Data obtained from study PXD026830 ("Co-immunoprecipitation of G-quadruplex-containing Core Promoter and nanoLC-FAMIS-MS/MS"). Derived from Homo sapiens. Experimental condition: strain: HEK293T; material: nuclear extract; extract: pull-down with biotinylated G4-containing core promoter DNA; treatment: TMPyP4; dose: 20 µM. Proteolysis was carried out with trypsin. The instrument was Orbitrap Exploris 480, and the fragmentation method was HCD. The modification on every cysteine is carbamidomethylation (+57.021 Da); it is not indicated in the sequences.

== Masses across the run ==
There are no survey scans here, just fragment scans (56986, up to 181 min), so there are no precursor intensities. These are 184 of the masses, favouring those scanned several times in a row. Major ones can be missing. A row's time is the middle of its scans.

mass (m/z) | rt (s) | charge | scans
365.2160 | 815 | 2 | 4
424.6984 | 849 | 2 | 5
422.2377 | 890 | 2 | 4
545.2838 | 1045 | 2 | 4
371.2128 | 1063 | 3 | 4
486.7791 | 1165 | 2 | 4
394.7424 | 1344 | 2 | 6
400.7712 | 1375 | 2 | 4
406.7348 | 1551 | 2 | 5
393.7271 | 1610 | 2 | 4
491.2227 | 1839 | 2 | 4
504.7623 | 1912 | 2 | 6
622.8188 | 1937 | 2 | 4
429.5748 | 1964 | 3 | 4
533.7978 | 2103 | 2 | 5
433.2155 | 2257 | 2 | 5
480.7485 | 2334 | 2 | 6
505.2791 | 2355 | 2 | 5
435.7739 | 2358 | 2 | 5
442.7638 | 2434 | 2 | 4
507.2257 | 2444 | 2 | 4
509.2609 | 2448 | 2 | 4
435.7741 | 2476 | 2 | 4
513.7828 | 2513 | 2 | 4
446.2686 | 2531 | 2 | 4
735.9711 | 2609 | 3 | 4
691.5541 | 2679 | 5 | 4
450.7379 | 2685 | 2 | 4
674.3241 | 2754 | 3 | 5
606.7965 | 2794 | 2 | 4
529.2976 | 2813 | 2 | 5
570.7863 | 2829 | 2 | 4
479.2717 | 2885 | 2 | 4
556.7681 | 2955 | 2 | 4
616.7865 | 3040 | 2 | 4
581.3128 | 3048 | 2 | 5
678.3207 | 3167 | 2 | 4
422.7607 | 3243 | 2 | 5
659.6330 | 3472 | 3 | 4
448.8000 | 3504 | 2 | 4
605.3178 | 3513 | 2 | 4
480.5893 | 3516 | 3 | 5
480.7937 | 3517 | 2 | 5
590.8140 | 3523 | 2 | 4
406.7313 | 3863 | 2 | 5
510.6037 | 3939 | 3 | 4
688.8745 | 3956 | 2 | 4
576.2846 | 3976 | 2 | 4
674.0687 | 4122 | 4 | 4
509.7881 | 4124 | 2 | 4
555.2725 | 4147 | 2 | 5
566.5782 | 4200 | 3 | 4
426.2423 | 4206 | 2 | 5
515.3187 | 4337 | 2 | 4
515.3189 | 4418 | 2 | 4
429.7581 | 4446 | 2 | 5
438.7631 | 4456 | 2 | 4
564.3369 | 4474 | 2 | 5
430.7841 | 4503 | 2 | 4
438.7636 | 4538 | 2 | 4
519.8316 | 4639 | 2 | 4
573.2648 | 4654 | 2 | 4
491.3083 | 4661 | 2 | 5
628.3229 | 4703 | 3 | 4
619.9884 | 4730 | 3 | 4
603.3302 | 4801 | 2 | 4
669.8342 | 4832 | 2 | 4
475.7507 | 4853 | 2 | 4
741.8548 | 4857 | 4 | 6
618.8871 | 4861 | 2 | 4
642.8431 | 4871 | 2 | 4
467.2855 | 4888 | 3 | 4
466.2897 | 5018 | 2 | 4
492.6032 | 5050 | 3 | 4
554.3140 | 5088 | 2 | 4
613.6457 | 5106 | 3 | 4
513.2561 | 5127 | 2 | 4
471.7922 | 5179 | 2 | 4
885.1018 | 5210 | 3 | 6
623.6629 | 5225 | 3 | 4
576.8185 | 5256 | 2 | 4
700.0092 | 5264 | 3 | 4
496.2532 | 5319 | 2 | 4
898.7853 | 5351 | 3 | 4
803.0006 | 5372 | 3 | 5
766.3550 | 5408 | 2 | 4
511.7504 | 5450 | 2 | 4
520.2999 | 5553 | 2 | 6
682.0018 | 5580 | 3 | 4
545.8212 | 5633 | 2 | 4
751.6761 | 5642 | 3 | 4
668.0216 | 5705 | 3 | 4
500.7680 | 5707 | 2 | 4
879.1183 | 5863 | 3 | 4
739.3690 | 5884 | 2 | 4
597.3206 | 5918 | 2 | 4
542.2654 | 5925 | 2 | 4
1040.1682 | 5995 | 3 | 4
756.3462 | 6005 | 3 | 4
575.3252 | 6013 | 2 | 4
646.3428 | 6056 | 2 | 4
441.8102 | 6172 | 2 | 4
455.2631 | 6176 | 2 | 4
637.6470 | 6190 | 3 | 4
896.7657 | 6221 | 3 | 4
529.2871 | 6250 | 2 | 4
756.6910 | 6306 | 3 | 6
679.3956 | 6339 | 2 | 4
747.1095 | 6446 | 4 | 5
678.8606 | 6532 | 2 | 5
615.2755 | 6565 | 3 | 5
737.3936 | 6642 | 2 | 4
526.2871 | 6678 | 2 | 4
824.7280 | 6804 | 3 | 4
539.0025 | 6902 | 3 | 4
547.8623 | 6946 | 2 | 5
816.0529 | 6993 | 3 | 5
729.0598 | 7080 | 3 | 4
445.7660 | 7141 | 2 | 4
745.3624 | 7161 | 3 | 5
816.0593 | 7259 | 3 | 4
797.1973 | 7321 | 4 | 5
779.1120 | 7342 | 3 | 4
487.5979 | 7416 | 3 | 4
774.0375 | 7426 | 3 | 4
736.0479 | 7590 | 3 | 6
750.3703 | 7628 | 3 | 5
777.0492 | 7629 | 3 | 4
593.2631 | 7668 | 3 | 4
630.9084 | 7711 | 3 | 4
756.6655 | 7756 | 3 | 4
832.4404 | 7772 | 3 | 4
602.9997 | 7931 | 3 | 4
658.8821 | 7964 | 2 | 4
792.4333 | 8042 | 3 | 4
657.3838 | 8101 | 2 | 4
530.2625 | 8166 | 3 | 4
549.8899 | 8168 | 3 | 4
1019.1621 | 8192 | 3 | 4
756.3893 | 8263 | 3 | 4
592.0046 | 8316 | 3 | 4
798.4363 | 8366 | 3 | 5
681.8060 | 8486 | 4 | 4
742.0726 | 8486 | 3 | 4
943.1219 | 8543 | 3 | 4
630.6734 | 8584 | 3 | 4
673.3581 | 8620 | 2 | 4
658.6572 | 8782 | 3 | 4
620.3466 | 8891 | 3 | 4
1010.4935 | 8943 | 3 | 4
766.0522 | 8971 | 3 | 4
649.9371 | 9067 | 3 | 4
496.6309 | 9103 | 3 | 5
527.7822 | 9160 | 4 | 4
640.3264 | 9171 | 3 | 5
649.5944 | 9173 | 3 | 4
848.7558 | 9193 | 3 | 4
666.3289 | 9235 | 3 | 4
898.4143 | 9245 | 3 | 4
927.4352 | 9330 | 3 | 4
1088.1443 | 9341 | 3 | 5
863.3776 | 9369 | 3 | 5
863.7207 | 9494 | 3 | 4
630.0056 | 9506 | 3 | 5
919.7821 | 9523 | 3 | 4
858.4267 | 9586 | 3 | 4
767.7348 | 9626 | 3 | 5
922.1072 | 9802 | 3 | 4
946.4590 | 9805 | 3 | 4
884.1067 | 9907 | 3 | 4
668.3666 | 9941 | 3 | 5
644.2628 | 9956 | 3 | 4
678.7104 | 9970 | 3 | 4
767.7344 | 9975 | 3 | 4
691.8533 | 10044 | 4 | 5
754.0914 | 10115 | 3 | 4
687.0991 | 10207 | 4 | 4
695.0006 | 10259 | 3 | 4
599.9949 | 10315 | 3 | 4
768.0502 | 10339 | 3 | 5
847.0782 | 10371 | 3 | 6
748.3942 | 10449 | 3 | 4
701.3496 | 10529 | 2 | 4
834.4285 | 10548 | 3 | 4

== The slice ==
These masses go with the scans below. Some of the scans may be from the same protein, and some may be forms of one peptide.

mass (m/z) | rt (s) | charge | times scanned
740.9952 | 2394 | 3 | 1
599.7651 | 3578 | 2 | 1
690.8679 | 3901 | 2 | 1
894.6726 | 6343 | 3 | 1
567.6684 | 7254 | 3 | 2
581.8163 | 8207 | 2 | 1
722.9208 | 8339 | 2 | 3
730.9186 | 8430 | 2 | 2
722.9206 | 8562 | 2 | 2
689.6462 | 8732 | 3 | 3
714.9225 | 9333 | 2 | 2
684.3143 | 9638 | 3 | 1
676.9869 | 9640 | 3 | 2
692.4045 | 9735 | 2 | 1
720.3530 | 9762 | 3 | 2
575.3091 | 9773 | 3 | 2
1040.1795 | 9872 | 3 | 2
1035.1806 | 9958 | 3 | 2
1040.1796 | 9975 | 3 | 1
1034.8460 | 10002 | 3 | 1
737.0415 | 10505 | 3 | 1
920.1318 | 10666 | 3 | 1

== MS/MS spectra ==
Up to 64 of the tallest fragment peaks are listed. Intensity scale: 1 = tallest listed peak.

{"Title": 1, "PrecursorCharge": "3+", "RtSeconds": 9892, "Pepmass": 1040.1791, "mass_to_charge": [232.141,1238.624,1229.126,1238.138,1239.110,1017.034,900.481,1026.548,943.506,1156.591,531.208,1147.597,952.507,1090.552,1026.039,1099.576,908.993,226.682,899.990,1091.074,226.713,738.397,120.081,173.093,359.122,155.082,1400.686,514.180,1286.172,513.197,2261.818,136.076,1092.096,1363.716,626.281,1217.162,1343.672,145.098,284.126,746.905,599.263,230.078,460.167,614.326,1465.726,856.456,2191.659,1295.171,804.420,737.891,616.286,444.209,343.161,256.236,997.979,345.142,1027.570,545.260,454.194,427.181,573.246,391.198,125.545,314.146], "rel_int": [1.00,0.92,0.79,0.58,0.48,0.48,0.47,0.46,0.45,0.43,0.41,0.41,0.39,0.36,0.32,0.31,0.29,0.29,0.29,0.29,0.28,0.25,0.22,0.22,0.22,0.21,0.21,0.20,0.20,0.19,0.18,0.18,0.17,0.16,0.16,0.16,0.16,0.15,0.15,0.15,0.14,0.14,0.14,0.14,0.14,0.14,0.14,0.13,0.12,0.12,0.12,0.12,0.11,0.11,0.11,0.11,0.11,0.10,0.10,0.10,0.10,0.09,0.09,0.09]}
ID: ATENDIYNFFSPLNPM[+15.9949]RVHIEIGPDGR (prob. 90%)
Protein: Heterogeneous nuclear ribonucleoprotein H2 (HNRNPH2, P55795)
Peak labels: 120.081 (F immonium); 136.076 (Y immonium); 145.098 (a2); 155.082 (b2-18); 173.093 (b2); 230.078 (int. ND); 232.141 (y2); 284.126 (b3-18); 343.161 (int. NDI); 345.142 (int. TEN); 359.122 (int. END); 391.198 (int. IYN); 460.167 (int. TEND); 513.197 (b5-18); 514.180 (b5-17); 531.208 (b5); 614.326 (y6); 626.281 (b6-18); 737.891 (y13-18^2); 746.905 (y13^2); 856.456 (y8); 899.990 (y16-18^2); 900.481 (y16-17^2); 908.993 (y16^2); 943.506 (y17-18^2); 952.507 (y17^2); 1017.034 (y18-18^2); 1026.039 (y18^2); 1026.548 (y18^2+i); 1090.552 (y19-18^2); 1091.074 (y19-17^2); 1099.576 (y19^2); 1147.597 (y20-18^2); 1156.591 (y20^2); 1229.126 (y21-18^2); 1238.138 (y21^2); 1286.172 (y22-17^2); 1343.672 (y23-17^2); 1400.686 (y24-17^2)

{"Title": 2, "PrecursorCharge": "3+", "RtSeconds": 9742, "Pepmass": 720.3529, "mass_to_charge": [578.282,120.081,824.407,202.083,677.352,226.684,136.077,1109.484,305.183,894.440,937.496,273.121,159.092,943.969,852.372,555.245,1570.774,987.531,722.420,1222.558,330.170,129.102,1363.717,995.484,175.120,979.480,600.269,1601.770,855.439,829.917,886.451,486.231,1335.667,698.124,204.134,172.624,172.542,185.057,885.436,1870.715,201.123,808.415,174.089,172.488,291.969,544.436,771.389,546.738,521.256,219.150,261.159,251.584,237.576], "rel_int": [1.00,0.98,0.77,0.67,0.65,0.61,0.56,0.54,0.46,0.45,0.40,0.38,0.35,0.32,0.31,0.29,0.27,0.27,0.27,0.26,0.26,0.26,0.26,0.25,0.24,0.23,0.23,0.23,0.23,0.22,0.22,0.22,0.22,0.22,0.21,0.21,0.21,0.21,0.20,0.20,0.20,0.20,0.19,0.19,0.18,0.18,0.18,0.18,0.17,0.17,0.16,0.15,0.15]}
ID: NSAVETVEQELLFVGSETGK plus a sodium ion in place of a proton (+21.982 Da), site not determined (prob. 90%)
Protein: Probable ATP-dependent RNA helicase DDX52 (DDX52, Q9Y2R4)
Peak labels: 120.081 (F immonium); 129.102 (y1-18); 174.089 (a2); 185.057 (b2-17); 201.123 (int. TV); 202.083 (b2); 204.134 (y2); 261.159 (int. LF); 273.121 (b3); 305.183 (y3); 330.170 (y7-18^2); 521.256 (y5); 578.282 (y6); 677.352 (y7); 824.407 (y8); 829.917 (y15^2); 852.372 (b8); 885.436 (y16-18^2); 894.440 (y16^2); 937.496 (y9); 943.969 (y17^2); 979.480 (y18^2); 1109.484 (b10); 1222.558 (b11)

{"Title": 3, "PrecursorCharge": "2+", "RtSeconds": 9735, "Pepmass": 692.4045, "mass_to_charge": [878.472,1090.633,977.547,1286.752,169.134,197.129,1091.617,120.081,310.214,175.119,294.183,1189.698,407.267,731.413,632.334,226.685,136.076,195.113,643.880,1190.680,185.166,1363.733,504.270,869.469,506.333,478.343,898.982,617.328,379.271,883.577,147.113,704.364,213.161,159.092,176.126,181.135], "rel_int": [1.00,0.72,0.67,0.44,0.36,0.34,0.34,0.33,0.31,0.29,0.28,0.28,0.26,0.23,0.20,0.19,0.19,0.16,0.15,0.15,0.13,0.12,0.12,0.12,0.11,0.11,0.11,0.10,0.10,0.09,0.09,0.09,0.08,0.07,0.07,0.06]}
ID: PPVLVFVQSIER (prob. 99%)
Protein: Probable ATP-dependent RNA helicase DDX52 (DDX52, Q9Y2R4)
Peak labels: 120.081 (F immonium); 169.134 (int. PV-28); 175.119 (y1); 185.166 (int. VL-28); 195.113 (b2); 197.129 (int. PV); 213.161 (int. VL); 294.183 (b3); 310.214 (int. PVL); 379.271 (a4); 407.267 (b4); 478.343 (a5); 504.270 (y4); 506.333 (b5); 632.334 (y5); 643.880 (y11^2); 731.413 (y6); 878.472 (y7); 977.547 (y8); 1090.633 (y9); 1189.698 (y10); 1286.752 (y11)

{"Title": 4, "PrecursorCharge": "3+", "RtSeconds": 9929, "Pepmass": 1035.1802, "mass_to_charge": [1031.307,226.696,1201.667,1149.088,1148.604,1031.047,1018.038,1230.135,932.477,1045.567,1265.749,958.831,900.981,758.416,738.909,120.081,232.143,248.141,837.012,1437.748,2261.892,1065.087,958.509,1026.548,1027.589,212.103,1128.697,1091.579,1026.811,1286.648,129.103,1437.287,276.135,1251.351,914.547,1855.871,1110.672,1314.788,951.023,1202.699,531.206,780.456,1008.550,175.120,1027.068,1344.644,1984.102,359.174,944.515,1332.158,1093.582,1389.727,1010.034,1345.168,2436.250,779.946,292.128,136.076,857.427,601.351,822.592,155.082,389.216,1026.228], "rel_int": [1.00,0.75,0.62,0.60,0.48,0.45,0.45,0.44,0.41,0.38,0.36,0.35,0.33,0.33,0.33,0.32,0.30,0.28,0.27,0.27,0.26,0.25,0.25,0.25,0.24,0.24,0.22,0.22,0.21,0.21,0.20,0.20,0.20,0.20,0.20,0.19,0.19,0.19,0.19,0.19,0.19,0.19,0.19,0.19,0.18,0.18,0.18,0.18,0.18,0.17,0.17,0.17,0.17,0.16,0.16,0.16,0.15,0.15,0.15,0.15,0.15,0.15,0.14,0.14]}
ID: ATENDIYNFFSPLNPMRVHIEIGPDGR at M+1 (prob. 90%)
Protein: Heterogeneous nuclear ribonucleoprotein H2 (HNRNPH2, P55795)
Peak labels: 120.081 (F immonium); 136.076 (Y immonium); 155.082 (b2-18); 175.120 (y1); 232.143 (y2); 531.206 (b5); 738.909 (y13^2); 900.981 (y16^2); 944.515 (y17^2); 1018.038 (y18^2); 1091.579 (y19^2); 1148.604 (y20^2); 1230.135 (y21^2); 1286.648 (y22^2)

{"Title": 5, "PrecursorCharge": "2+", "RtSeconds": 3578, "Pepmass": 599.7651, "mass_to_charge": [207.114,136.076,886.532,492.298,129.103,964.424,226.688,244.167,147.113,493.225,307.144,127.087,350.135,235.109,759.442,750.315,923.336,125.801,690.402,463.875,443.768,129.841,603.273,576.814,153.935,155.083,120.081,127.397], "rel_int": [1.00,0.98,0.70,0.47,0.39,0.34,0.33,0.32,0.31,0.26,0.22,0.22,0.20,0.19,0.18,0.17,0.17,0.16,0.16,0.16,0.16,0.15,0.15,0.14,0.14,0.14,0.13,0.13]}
ID: AYDVEQWCK (prob. 99%)
Protein: Probable ATP-dependent RNA helicase DDX52 (DDX52, Q9Y2R4)
Peak labels: 129.103 (y1-18); 136.076 (Y immonium); 147.113 (y1); 207.114 (a2); 235.109 (b2); 307.144 (y2); 350.135 (b3); 493.225 (y3); 603.273 (y4-18); 964.424 (y7)

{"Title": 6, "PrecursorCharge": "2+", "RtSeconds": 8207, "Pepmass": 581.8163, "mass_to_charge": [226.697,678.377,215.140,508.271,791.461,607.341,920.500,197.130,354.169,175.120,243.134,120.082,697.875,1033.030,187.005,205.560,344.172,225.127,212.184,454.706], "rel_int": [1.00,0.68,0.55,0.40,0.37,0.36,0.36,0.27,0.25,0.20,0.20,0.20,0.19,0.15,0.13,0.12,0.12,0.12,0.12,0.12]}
ID: ELELAVFWR (prob. 99%)
Protein: Serine/threonine-protein kinase N1 (PKN1, Q16512)
Peak labels: 120.082 (F immonium); 175.120 (y1); 215.140 (a2); 225.127 (b2-18); 243.134 (b2); 344.172 (y2-17); 354.169 (b3-18); 508.271 (y3); 607.341 (y4); 678.377 (y5); 791.461 (y6); 920.500 (y7)

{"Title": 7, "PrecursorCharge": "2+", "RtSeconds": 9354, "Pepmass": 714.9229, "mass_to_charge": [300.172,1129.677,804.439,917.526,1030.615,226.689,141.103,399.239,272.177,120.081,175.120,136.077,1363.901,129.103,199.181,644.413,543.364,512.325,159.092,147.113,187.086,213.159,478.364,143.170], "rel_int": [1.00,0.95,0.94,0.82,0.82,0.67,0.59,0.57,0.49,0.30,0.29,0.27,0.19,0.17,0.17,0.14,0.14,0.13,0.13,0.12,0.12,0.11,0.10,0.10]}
ID: IWVLICTALLAR (prob. 99%)
Protein: Probable ATP-dependent RNA helicase DDX52 (DDX52, Q9Y2R4)
Peak labels: 159.092 (W immonium); 175.120 (y1); 213.159 (int. VL); 272.177 (a2); 300.172 (b2); 399.239 (b3); 512.325 (b4); 543.364 (y5); 644.413 (y6); 804.439 (y7); 917.526 (y8); 1030.615 (y9); 1129.677 (y10)

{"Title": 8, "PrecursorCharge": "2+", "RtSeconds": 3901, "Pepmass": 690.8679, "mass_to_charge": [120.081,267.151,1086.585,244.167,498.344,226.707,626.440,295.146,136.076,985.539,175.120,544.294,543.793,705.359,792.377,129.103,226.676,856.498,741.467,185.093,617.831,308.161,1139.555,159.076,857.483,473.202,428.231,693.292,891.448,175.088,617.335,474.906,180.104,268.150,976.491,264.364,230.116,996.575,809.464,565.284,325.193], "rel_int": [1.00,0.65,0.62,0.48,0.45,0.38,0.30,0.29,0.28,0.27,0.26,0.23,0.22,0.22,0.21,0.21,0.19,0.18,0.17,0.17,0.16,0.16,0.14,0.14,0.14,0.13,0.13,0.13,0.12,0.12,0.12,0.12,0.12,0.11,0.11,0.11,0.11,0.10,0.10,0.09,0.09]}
ID: FFTEDDKPLLR (prob. 90%)
Protein: Probable ATP-dependent RNA helicase DDX52 (DDX52, Q9Y2R4)
Peak labels: 120.081 (F immonium); 175.120 (y1); 267.151 (a2); 295.146 (b2); 498.344 (y4); 543.793 (y9^2); 544.294 (y9^2+i); 617.335 (y10^2); 617.831 (y10^2+i); 626.440 (y5); 741.467 (y6); 856.498 (y7); 985.539 (y8); 1086.585 (y9)

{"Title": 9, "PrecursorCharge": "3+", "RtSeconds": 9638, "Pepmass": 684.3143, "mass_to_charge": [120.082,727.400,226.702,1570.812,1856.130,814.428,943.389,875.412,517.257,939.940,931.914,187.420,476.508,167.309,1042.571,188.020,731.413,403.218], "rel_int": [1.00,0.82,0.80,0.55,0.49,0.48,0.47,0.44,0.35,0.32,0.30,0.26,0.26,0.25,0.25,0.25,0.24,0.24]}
ID: ATENDIYNFFSPLNPMR with a sodium ion in place of a proton (+21.982 Da) (unlocalised) (prob. 40%)
Protein: Heterogeneous nuclear ribonucleoprotein H2 (HNRNPH2, P55795), if the peptide is right
Peak labels: 120.082 (F immonium); 403.218 (y3); 517.257 (y4); 727.400 (y6); 814.428 (y7); 875.412 (y14^2); 939.940 (y15^2); 943.389 (b8)

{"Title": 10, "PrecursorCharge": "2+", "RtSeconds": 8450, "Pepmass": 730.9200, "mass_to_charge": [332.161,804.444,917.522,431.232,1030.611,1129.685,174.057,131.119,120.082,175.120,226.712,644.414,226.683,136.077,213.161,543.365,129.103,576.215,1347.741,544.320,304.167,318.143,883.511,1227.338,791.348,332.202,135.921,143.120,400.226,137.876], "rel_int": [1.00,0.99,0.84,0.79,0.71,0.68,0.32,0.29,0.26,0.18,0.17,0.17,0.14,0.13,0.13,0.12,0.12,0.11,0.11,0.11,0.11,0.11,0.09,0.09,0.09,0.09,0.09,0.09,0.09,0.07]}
Against scan 7, this peptide measures about 31.99 Da heavier. The peaks in common include scan 7's y1, y5, y6, y7, y8, y9 and y10. Shifted by that mass: that scan's b2 to 332.161, b3 to 431.232, b4 to 544.320.
ID: IW[+31.9898]VLICTALLAR (prob. 90%)
Protein: Probable ATP-dependent RNA helicase DDX52 (DDX52, Q9Y2R4)
Peak labels: 175.120 (y1); 213.161 (int. VL); 304.167 (a2); 332.161 (b2); 431.232 (b3); 543.365 (y5); 544.320 (b4); 644.414 (y6); 804.444 (y7); 917.522 (y8); 1030.611 (y9); 1129.685 (y10); 1347.741 (y11)

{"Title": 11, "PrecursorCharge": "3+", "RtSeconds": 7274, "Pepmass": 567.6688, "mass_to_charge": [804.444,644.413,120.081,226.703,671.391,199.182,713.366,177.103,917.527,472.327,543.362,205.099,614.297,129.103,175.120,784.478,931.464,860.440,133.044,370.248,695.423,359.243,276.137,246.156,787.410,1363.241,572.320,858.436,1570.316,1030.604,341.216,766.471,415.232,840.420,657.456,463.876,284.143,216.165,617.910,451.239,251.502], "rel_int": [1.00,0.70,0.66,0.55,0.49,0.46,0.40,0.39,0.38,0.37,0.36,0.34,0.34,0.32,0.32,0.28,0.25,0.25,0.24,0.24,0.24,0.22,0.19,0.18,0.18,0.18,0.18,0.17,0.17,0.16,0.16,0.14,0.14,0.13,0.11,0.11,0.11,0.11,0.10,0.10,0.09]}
Against scan 7, the neutral mass is about 272.15 Da heavier. The peaks in common include scan 7's y1, y5, y6, y7, y8 and y9. Shifted by that mass: scan 7's b2 to 572.320 (b5 here), b3 to 671.391 (b6 here), b4 to 784.478 (b7 here).
ID: AGKIW[+15.9949]VLICTALLAR (prob. 90%)
Protein: Probable ATP-dependent RNA helicase DDX52 (DDX52, Q9Y2R4)
Peak labels: 120.081 (b3-18^2); 133.044 (C(cam) immonium); 175.120 (y1); 246.156 (y2); 359.243 (y3); 370.248 (b4); 472.327 (y4); 543.362 (y5); 572.320 (b5); 644.413 (y6); 671.391 (b6); 766.471 (b7-18); 784.478 (b7); 787.410 (y7-17); 804.444 (y7); 917.527 (y8); 1030.604 (y9)

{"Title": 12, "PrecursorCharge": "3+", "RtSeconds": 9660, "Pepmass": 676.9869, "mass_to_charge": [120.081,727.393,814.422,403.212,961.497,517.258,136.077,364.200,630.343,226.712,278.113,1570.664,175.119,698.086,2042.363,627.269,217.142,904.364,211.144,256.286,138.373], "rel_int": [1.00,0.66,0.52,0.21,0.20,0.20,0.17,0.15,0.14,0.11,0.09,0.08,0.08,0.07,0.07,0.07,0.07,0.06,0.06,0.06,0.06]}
ID: ATENDIYNFFSPLNPMR (prob. 90%)
Protein: Heterogeneous nuclear ribonucleoprotein H2 (HNRNPH2, P55795)
Peak labels: 120.081 (F immonium); 136.077 (Y immonium); 175.119 (y1); 211.144 (int. PL); 278.113 (int. YN); 364.200 (y6^2); 403.212 (y3); 517.258 (y4); 627.269 (b6-17); 630.343 (y5); 727.393 (y6); 814.422 (y7); 904.364 (b8-17); 961.497 (y8)

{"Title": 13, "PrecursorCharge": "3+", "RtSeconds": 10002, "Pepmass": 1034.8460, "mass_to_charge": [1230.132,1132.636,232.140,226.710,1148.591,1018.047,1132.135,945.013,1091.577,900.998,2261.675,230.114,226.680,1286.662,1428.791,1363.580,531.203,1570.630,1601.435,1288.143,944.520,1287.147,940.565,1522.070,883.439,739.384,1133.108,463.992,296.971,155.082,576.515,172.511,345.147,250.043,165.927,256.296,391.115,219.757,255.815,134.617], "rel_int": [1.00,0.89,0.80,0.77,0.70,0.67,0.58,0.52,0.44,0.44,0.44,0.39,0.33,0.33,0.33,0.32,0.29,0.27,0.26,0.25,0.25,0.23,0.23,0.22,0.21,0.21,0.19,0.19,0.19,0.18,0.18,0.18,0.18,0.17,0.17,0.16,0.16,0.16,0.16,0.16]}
Against scan 1, this peptide measures about 16.00 Da lighter. Recurring here: scan 1's b5 and y2. Shifted by that mass, divided by the ion's charge: that scan's y16^2 to 900.998, y17^2 to 944.520, y18^2 to 1018.047, y19^2 to 1091.577, y20^2 to 1148.591.
ID: ATENDIYNFFSPLNPMRVHIEIGPDGR (prob. 90%)
Protein: Heterogeneous nuclear ribonucleoprotein H2 (HNRNPH2, P55795)
Peak labels: 155.082 (b2-18); 232.140 (y2); 531.203 (b5); 900.998 (y16^2); 944.520 (y17^2); 1018.047 (y18^2); 1091.577 (y19^2); 1148.591 (y20^2); 1230.132 (y21^2); 1286.662 (y22^2)

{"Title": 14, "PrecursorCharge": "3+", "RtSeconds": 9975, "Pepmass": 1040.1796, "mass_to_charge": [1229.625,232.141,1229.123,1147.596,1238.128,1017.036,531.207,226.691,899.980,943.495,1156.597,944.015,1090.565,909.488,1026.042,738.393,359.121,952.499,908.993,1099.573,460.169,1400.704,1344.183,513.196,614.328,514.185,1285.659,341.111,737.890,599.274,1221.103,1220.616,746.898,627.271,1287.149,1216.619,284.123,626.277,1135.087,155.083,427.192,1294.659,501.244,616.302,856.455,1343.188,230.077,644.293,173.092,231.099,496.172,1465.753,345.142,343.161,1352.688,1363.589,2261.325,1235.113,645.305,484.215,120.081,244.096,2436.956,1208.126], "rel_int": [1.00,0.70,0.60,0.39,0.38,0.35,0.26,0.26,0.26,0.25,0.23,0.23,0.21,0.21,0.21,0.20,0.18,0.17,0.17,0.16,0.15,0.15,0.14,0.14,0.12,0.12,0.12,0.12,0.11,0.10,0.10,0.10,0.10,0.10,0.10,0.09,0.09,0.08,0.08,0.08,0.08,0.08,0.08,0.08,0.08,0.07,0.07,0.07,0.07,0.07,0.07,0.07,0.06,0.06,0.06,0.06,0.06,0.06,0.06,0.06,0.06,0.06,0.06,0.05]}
Same precursor as scan 1. Recurring here: scan 1's y8, y13^2, y16^2, y17^2, y18^2, y19^2, y20^2 and y21^2.
ID: ATENDIYNFFSPLNPM[+15.9949]RVHIEIGPDGR (prob. 90%)
Protein: Heterogeneous nuclear ribonucleoprotein H2 (HNRNPH2, P55795)
Peak labels: 120.081 (F immonium); 155.083 (b2-18); 173.092 (b2); 230.077 (int. ND); 231.099 (int. TE); 232.141 (y2); 244.096 (int. EN); 284.123 (b3-18); 341.111 (int. END-18); 343.161 (int. NDI); 345.142 (int. TEN); 359.121 (int. END); 427.192 (y4-17); 460.169 (int. TEND); 484.215 (y5-17); 501.244 (y5); 513.196 (b5-18); 514.185 (b5-17); 531.207 (b5); 614.328 (y6); 626.277 (b6-18); 627.271 (b6-17); 644.293 (b6); 737.890 (y13-18^2); 738.393 (y13-17^2); 746.898 (y13^2); 856.455 (y8); 899.980 (y16-18^2); 908.993 (y16^2); 909.488 (y16^2+i); 943.495 (y17-18^2); 952.499 (y17^2); 1017.036 (y18-18^2); 1026.042 (y18^2); 1090.565 (y19-18^2); 1099.573 (y19^2); 1147.596 (y20-18^2); 1156.597 (y20^2); 1229.123 (y21-18^2); 1229.625 (y21-17^2); 1238.128 (y21^2); 1285.659 (y22-18^2); 1294.659 (y22^2); 1343.188 (y23-18^2); 1400.704 (y24-17^2)

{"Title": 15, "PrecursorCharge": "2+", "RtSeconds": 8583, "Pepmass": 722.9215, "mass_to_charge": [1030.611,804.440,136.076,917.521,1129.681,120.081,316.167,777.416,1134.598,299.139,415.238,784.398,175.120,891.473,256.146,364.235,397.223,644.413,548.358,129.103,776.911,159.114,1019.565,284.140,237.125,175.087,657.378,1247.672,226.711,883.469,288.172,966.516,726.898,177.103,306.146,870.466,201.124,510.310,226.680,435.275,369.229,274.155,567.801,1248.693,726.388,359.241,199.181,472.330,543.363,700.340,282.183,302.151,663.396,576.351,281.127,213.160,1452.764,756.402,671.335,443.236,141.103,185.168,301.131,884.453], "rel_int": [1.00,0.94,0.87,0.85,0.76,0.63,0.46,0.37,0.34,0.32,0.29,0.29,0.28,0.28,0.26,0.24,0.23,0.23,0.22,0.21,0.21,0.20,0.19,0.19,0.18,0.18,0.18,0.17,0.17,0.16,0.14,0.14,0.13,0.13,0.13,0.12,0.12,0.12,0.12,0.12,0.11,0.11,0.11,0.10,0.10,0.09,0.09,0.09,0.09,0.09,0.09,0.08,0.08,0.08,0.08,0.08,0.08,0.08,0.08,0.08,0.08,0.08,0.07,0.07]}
Against scan 7, this peptide measures about 16.00 Da heavier. Shared peaks include scan 7's y1, y5, y6, y7, y8, y9 and y10. Moved by the same mass: scan 7's b2 to 316.167, b3 to 415.238.
ID: IW[+15.9949]VLICTALLAR (prob. 75%)
Protein: Probable ATP-dependent RNA helicase DDX52 (DDX52, Q9Y2R4), if the peptide is right
Peak labels: 175.120 (y1); 185.168 (int. VL-28); 213.160 (int. VL); 274.155 (int. W[+15.9949]V-28); 288.172 (a2); 302.151 (int. W[+15.9949]V); 316.167 (b2); 359.241 (y3); 397.223 (b3-18); 415.238 (b3); 472.330 (y4); 510.310 (b4-18); 543.363 (y5); 644.413 (y6); 657.378 (y11-18^2); 804.440 (y7); 917.521 (y8); 1030.611 (y9); 1129.681 (y10)

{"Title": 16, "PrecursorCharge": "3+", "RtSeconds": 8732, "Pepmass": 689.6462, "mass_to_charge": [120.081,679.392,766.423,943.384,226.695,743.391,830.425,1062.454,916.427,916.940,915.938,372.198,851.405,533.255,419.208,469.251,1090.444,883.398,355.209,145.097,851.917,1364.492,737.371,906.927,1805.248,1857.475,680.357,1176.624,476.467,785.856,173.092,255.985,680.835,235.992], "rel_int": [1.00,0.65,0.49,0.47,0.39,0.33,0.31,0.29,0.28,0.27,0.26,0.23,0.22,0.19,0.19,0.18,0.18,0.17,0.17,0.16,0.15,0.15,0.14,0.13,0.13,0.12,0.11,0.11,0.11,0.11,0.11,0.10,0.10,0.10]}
ID: ATENDIYNFFSPLNPM[+15.9949]R with a sodium ion in place of a proton (+21.982 Da) (unlocalised) (prob. 90%)
Protein: Heterogeneous nuclear ribonucleoprotein H2 (HNRNPH2, P55795)
Peak labels: 120.081 (F immonium); 145.097 (a2); 173.092 (b2); 355.209 (y3-64); 372.198 (y6^2); 419.208 (y3); 469.251 (y4-64); 533.255 (y4); 679.392 (y6-64); 743.391 (y6); 766.423 (y7-64); 830.425 (y7); 851.405 (y14-64^2); 883.398 (y14^2); 943.384 (b8); 1062.454 (a9); 1090.444 (b9)

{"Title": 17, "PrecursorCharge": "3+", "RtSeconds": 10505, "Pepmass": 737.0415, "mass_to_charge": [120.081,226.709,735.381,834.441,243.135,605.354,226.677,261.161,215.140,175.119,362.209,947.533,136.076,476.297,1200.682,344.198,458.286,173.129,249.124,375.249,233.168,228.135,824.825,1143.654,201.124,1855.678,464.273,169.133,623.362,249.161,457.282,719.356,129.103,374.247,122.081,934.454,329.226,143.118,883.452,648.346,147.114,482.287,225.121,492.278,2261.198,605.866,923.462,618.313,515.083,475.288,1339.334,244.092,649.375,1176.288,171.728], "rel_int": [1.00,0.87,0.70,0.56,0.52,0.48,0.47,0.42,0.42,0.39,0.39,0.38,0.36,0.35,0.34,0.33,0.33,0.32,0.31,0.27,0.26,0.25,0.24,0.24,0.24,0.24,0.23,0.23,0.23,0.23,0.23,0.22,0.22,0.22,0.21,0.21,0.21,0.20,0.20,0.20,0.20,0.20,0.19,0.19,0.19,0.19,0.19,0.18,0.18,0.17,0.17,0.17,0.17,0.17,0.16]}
ID: unidentified
Seems to contain ions of: ENLIYTYIGPVLVSVNPYR [z=3] - 175.119 (y1); 244.092 (b2); 648.346 (y5); 735.381 (y6); 947.533 (y8); 1143.654 (y10); 1200.682 (y11)

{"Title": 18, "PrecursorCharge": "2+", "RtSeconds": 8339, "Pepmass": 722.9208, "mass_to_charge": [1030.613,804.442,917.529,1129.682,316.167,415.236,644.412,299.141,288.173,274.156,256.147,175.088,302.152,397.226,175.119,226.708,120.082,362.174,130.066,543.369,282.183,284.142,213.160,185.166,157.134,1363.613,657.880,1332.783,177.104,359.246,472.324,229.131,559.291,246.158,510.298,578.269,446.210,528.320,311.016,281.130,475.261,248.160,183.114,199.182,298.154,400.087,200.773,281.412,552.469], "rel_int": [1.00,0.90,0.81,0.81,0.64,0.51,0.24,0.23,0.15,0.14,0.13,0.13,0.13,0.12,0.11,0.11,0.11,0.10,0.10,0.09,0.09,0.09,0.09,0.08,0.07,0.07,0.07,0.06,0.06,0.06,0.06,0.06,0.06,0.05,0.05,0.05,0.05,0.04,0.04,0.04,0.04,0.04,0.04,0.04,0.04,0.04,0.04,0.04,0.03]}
Relative to scan 7, the neutral mass is about 16.00 Da heavier. Shared peaks include scan 7's y1, y5, y6, y7, y8, y9 and y10. Shifted by that mass: scan 7's b2 to 316.167, b3 to 415.236, b4 to 528.320.
ID: IW[+15.9949]VLICTALLAR (prob. 75%)
Protein: Probable ATP-dependent RNA helicase DDX52 (DDX52, Q9Y2R4), if the peptide is right
Peak labels: 175.119 (y1); 185.166 (int. VL-28); 213.160 (int. VL); 229.131 (y2-17); 246.158 (y2); 274.156 (int. W[+15.9949]V-28); 288.173 (a2); 298.154 (b2-18); 302.152 (int. W[+15.9949]V); 316.167 (b2); 359.246 (y3); 397.226 (b3-18); 415.236 (b3); 446.210 (int. ICTA); 472.324 (y4); 528.320 (b4); 543.369 (y5); 644.412 (y6); 804.442 (y7); 917.529 (y8); 1030.613 (y9); 1129.682 (y10)

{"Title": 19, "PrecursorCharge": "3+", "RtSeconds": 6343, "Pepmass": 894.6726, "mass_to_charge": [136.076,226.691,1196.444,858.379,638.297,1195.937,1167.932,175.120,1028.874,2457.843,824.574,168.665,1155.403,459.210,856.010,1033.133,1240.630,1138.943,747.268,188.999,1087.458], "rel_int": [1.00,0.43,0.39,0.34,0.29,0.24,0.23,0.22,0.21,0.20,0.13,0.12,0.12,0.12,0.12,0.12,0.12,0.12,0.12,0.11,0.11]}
ID: GAYGGGYGGYDDYGGYNDGYGFGSDR with a sodium ion in place of a proton (+21.982 Da) (unlocalised) (prob. 40%)
Protein: Heterogeneous nuclear ribonucleoprotein H2 (HNRNPH2, P55795), if the peptide is right
Peak labels: 136.076 (Y immonium); 175.120 (y1); 638.297 (y6); 858.379 (y8); 1028.874 (y19^2); 1087.458 (y10); 1138.943 (y21^2); 1155.403 (b12); 1195.937 (y23^2); 1196.444 (y23^2+i)

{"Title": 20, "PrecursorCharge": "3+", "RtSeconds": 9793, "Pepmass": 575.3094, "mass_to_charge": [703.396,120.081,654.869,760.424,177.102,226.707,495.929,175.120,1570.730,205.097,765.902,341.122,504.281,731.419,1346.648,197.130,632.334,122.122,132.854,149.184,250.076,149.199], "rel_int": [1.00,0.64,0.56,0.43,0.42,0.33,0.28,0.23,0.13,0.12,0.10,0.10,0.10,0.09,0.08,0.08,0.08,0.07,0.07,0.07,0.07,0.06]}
ID: unknown

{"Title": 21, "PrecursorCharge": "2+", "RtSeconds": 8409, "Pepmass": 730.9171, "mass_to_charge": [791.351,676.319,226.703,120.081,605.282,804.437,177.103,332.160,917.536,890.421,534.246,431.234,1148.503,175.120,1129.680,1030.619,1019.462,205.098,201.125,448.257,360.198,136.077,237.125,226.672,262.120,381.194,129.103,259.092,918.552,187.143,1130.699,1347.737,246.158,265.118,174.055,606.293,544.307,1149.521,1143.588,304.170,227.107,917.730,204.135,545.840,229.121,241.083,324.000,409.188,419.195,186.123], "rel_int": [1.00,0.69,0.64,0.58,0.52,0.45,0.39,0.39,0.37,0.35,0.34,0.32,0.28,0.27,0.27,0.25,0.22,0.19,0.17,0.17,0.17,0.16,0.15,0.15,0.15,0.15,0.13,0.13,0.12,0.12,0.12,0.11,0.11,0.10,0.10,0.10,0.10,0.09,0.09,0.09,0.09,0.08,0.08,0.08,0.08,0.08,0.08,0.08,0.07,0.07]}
Same precursor as scan 10. Shared peaks include that scan's b3, b4, y1, y7, y8, y9, y10 and y11.
ID: IW[+31.9898]VLICTALLAR (prob. 90%)
Protein: Probable ATP-dependent RNA helicase DDX52 (DDX52, Q9Y2R4)
Peak labels: 175.120 (y1); 246.158 (y2); 304.170 (a2); 332.160 (b2); 431.234 (b3); 544.307 (b4); 804.437 (y7); 917.536 (y8); 1030.619 (y9); 1129.680 (y10); 1347.737 (y11)

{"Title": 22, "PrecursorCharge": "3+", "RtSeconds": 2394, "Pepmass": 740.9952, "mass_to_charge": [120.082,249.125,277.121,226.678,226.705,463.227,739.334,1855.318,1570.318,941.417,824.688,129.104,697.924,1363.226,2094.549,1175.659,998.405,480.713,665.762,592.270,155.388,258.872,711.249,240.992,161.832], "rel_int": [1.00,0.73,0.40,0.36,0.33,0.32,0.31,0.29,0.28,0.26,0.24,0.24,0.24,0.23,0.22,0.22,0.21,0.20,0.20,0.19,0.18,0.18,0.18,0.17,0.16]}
ID: FEADLKDKM[+15.9949]EGSDFESSGGR (prob. 90%)
Protein: Inhibitor of growth protein 5 (ING5, Q8WYH8)
Peak labels: 120.082 (F immonium); 249.125 (a2); 277.121 (b2); 463.227 (y5); 592.270 (y6); 739.334 (y7); 998.405 (y10)

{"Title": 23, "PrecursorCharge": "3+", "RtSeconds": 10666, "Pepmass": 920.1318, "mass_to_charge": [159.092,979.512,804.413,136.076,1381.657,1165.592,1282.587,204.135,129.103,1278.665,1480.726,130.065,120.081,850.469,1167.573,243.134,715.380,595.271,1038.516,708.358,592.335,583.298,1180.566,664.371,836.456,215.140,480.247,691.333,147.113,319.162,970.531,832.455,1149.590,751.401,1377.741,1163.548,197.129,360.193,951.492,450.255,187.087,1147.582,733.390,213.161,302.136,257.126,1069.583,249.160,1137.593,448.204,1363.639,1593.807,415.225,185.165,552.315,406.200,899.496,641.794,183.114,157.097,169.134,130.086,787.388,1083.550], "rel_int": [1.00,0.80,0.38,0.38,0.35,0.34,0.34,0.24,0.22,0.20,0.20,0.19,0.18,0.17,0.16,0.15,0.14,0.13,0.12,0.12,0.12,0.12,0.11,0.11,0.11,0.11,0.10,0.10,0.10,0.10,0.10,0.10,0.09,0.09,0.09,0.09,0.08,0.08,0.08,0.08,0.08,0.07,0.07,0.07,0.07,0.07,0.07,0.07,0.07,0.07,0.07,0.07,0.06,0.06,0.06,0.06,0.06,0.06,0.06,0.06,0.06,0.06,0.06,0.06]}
ID: PPGIDLASVEWLVVDESDKLFEDGK (prob. 99%)
Protein: Probable ATP-dependent RNA helicase DDX52 (DDX52, Q9Y2R4)
Peak labels: 120.081 (F immonium); 129.103 (y1-18); 130.086 (y1-17); 147.113 (y1); 159.092 (W immonium); 185.165 (int. LV-28); 204.135 (y2); 213.161 (int. LV); 302.136 (y3-17); 319.162 (y3); 448.204 (y4); 480.247 (b5); 595.271 (y5); 641.794 (y11^2); 664.371 (b7); 691.333 (y12^2); 708.358 (y6); 733.390 (b8-18); 751.401 (b8); 832.455 (b9-18); 836.456 (y7); 850.469 (b9); 951.492 (y8); 979.512 (b10); 1038.516 (y9); 1083.550 (y19^2); 1137.593 (a11); 1147.582 (b11-18); 1165.592 (b11); 1278.665 (b12); 1282.587 (y11); 1363.639 (y12-18); 1377.741 (b13); 1381.657 (y12); 1480.726 (y13); 1593.807 (y14)

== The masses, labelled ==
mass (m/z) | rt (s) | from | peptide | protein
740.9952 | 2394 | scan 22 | FEADLKDKM[+15.9949]EGSDFESSGGR | ING5
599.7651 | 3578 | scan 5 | AYDVEQWCK | DDX52
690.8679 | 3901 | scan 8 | FFTEDDKPLLR | DDX52
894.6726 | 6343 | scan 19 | GAYGGGYGGYDDYGGYNDGYGFGSDR with a sodium ion in place of a proton (+21.982 Da) (unlocalised) (only a guess) | HNRNPH2, if the peptide is right
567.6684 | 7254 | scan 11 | AGKIW[+15.9949]VLICTALLAR | DDX52
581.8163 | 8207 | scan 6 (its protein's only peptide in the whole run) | ELELAVFWR | PKN1 (rests on one peptide)
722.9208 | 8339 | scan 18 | IW[+15.9949]VLICTALLAR (uncertain) | DDX52, if the peptide is right
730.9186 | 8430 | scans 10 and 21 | IW[+31.9898]VLICTALLAR | DDX52
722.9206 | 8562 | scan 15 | IW[+15.9949]VLICTALLAR (uncertain) | DDX52, if the peptide is right
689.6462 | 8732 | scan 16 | ATENDIYNFFSPLNPM[+15.9949]R, carrying a sodium ion in place of a proton (+21.982 Da) at an undetermined site | HNRNPH2
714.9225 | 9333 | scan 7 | IWVLICTALLAR | DDX52
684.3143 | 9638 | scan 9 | ATENDIYNFFSPLNPMR, carrying a sodium ion in place of a proton (+21.982 Da) at an undetermined site (only a guess) | HNRNPH2, if the peptide is right
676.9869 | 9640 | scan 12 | ATENDIYNFFSPLNPMR | HNRNPH2
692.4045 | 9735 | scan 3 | PPVLVFVQSIER | DDX52
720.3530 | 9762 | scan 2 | NSAVETVEQELLFVGSETGK, carrying a sodium ion in place of a proton (+21.982 Da) at an undetermined site | DDX52
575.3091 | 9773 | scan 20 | unlabelled | -
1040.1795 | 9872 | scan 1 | ATENDIYNFFSPLNPM[+15.9949]RVHIEIGPDGR | HNRNPH2
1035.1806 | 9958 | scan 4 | ATENDIYNFFSPLNPMRVHIEIGPDGR at M+1 | HNRNPH2
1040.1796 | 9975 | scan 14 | ATENDIYNFFSPLNPM[+15.9949]RVHIEIGPDGR | HNRNPH2
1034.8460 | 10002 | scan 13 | ATENDIYNFFSPLNPMRVHIEIGPDGR | HNRNPH2
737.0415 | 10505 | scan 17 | unlabelled | -
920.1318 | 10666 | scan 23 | PPGIDLASVEWLVVDESDKLFEDGK | DDX52

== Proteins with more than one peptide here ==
- Scans 1, 4, 12, 13, 14 and 16: 2 peptides of Heterogeneous nuclear ribonucleoprotein H2 (HNRNPH2, P55795). These scans cover residues 300-326 of its 449 residues. Scans 9 and 19 may belong here too.
- Scans 2, 3, 5, 7, 8, 10, 11, 21 and 23: 7 peptides of Probable ATP-dependent RNA helicase DDX52 (DDX52, Q9Y2R4). These scans cover residues 304-328, 357-365, 380-399, 413-424, 460-474 and 515-525 of its 599 residues. Scans 15 and 18 may belong here too.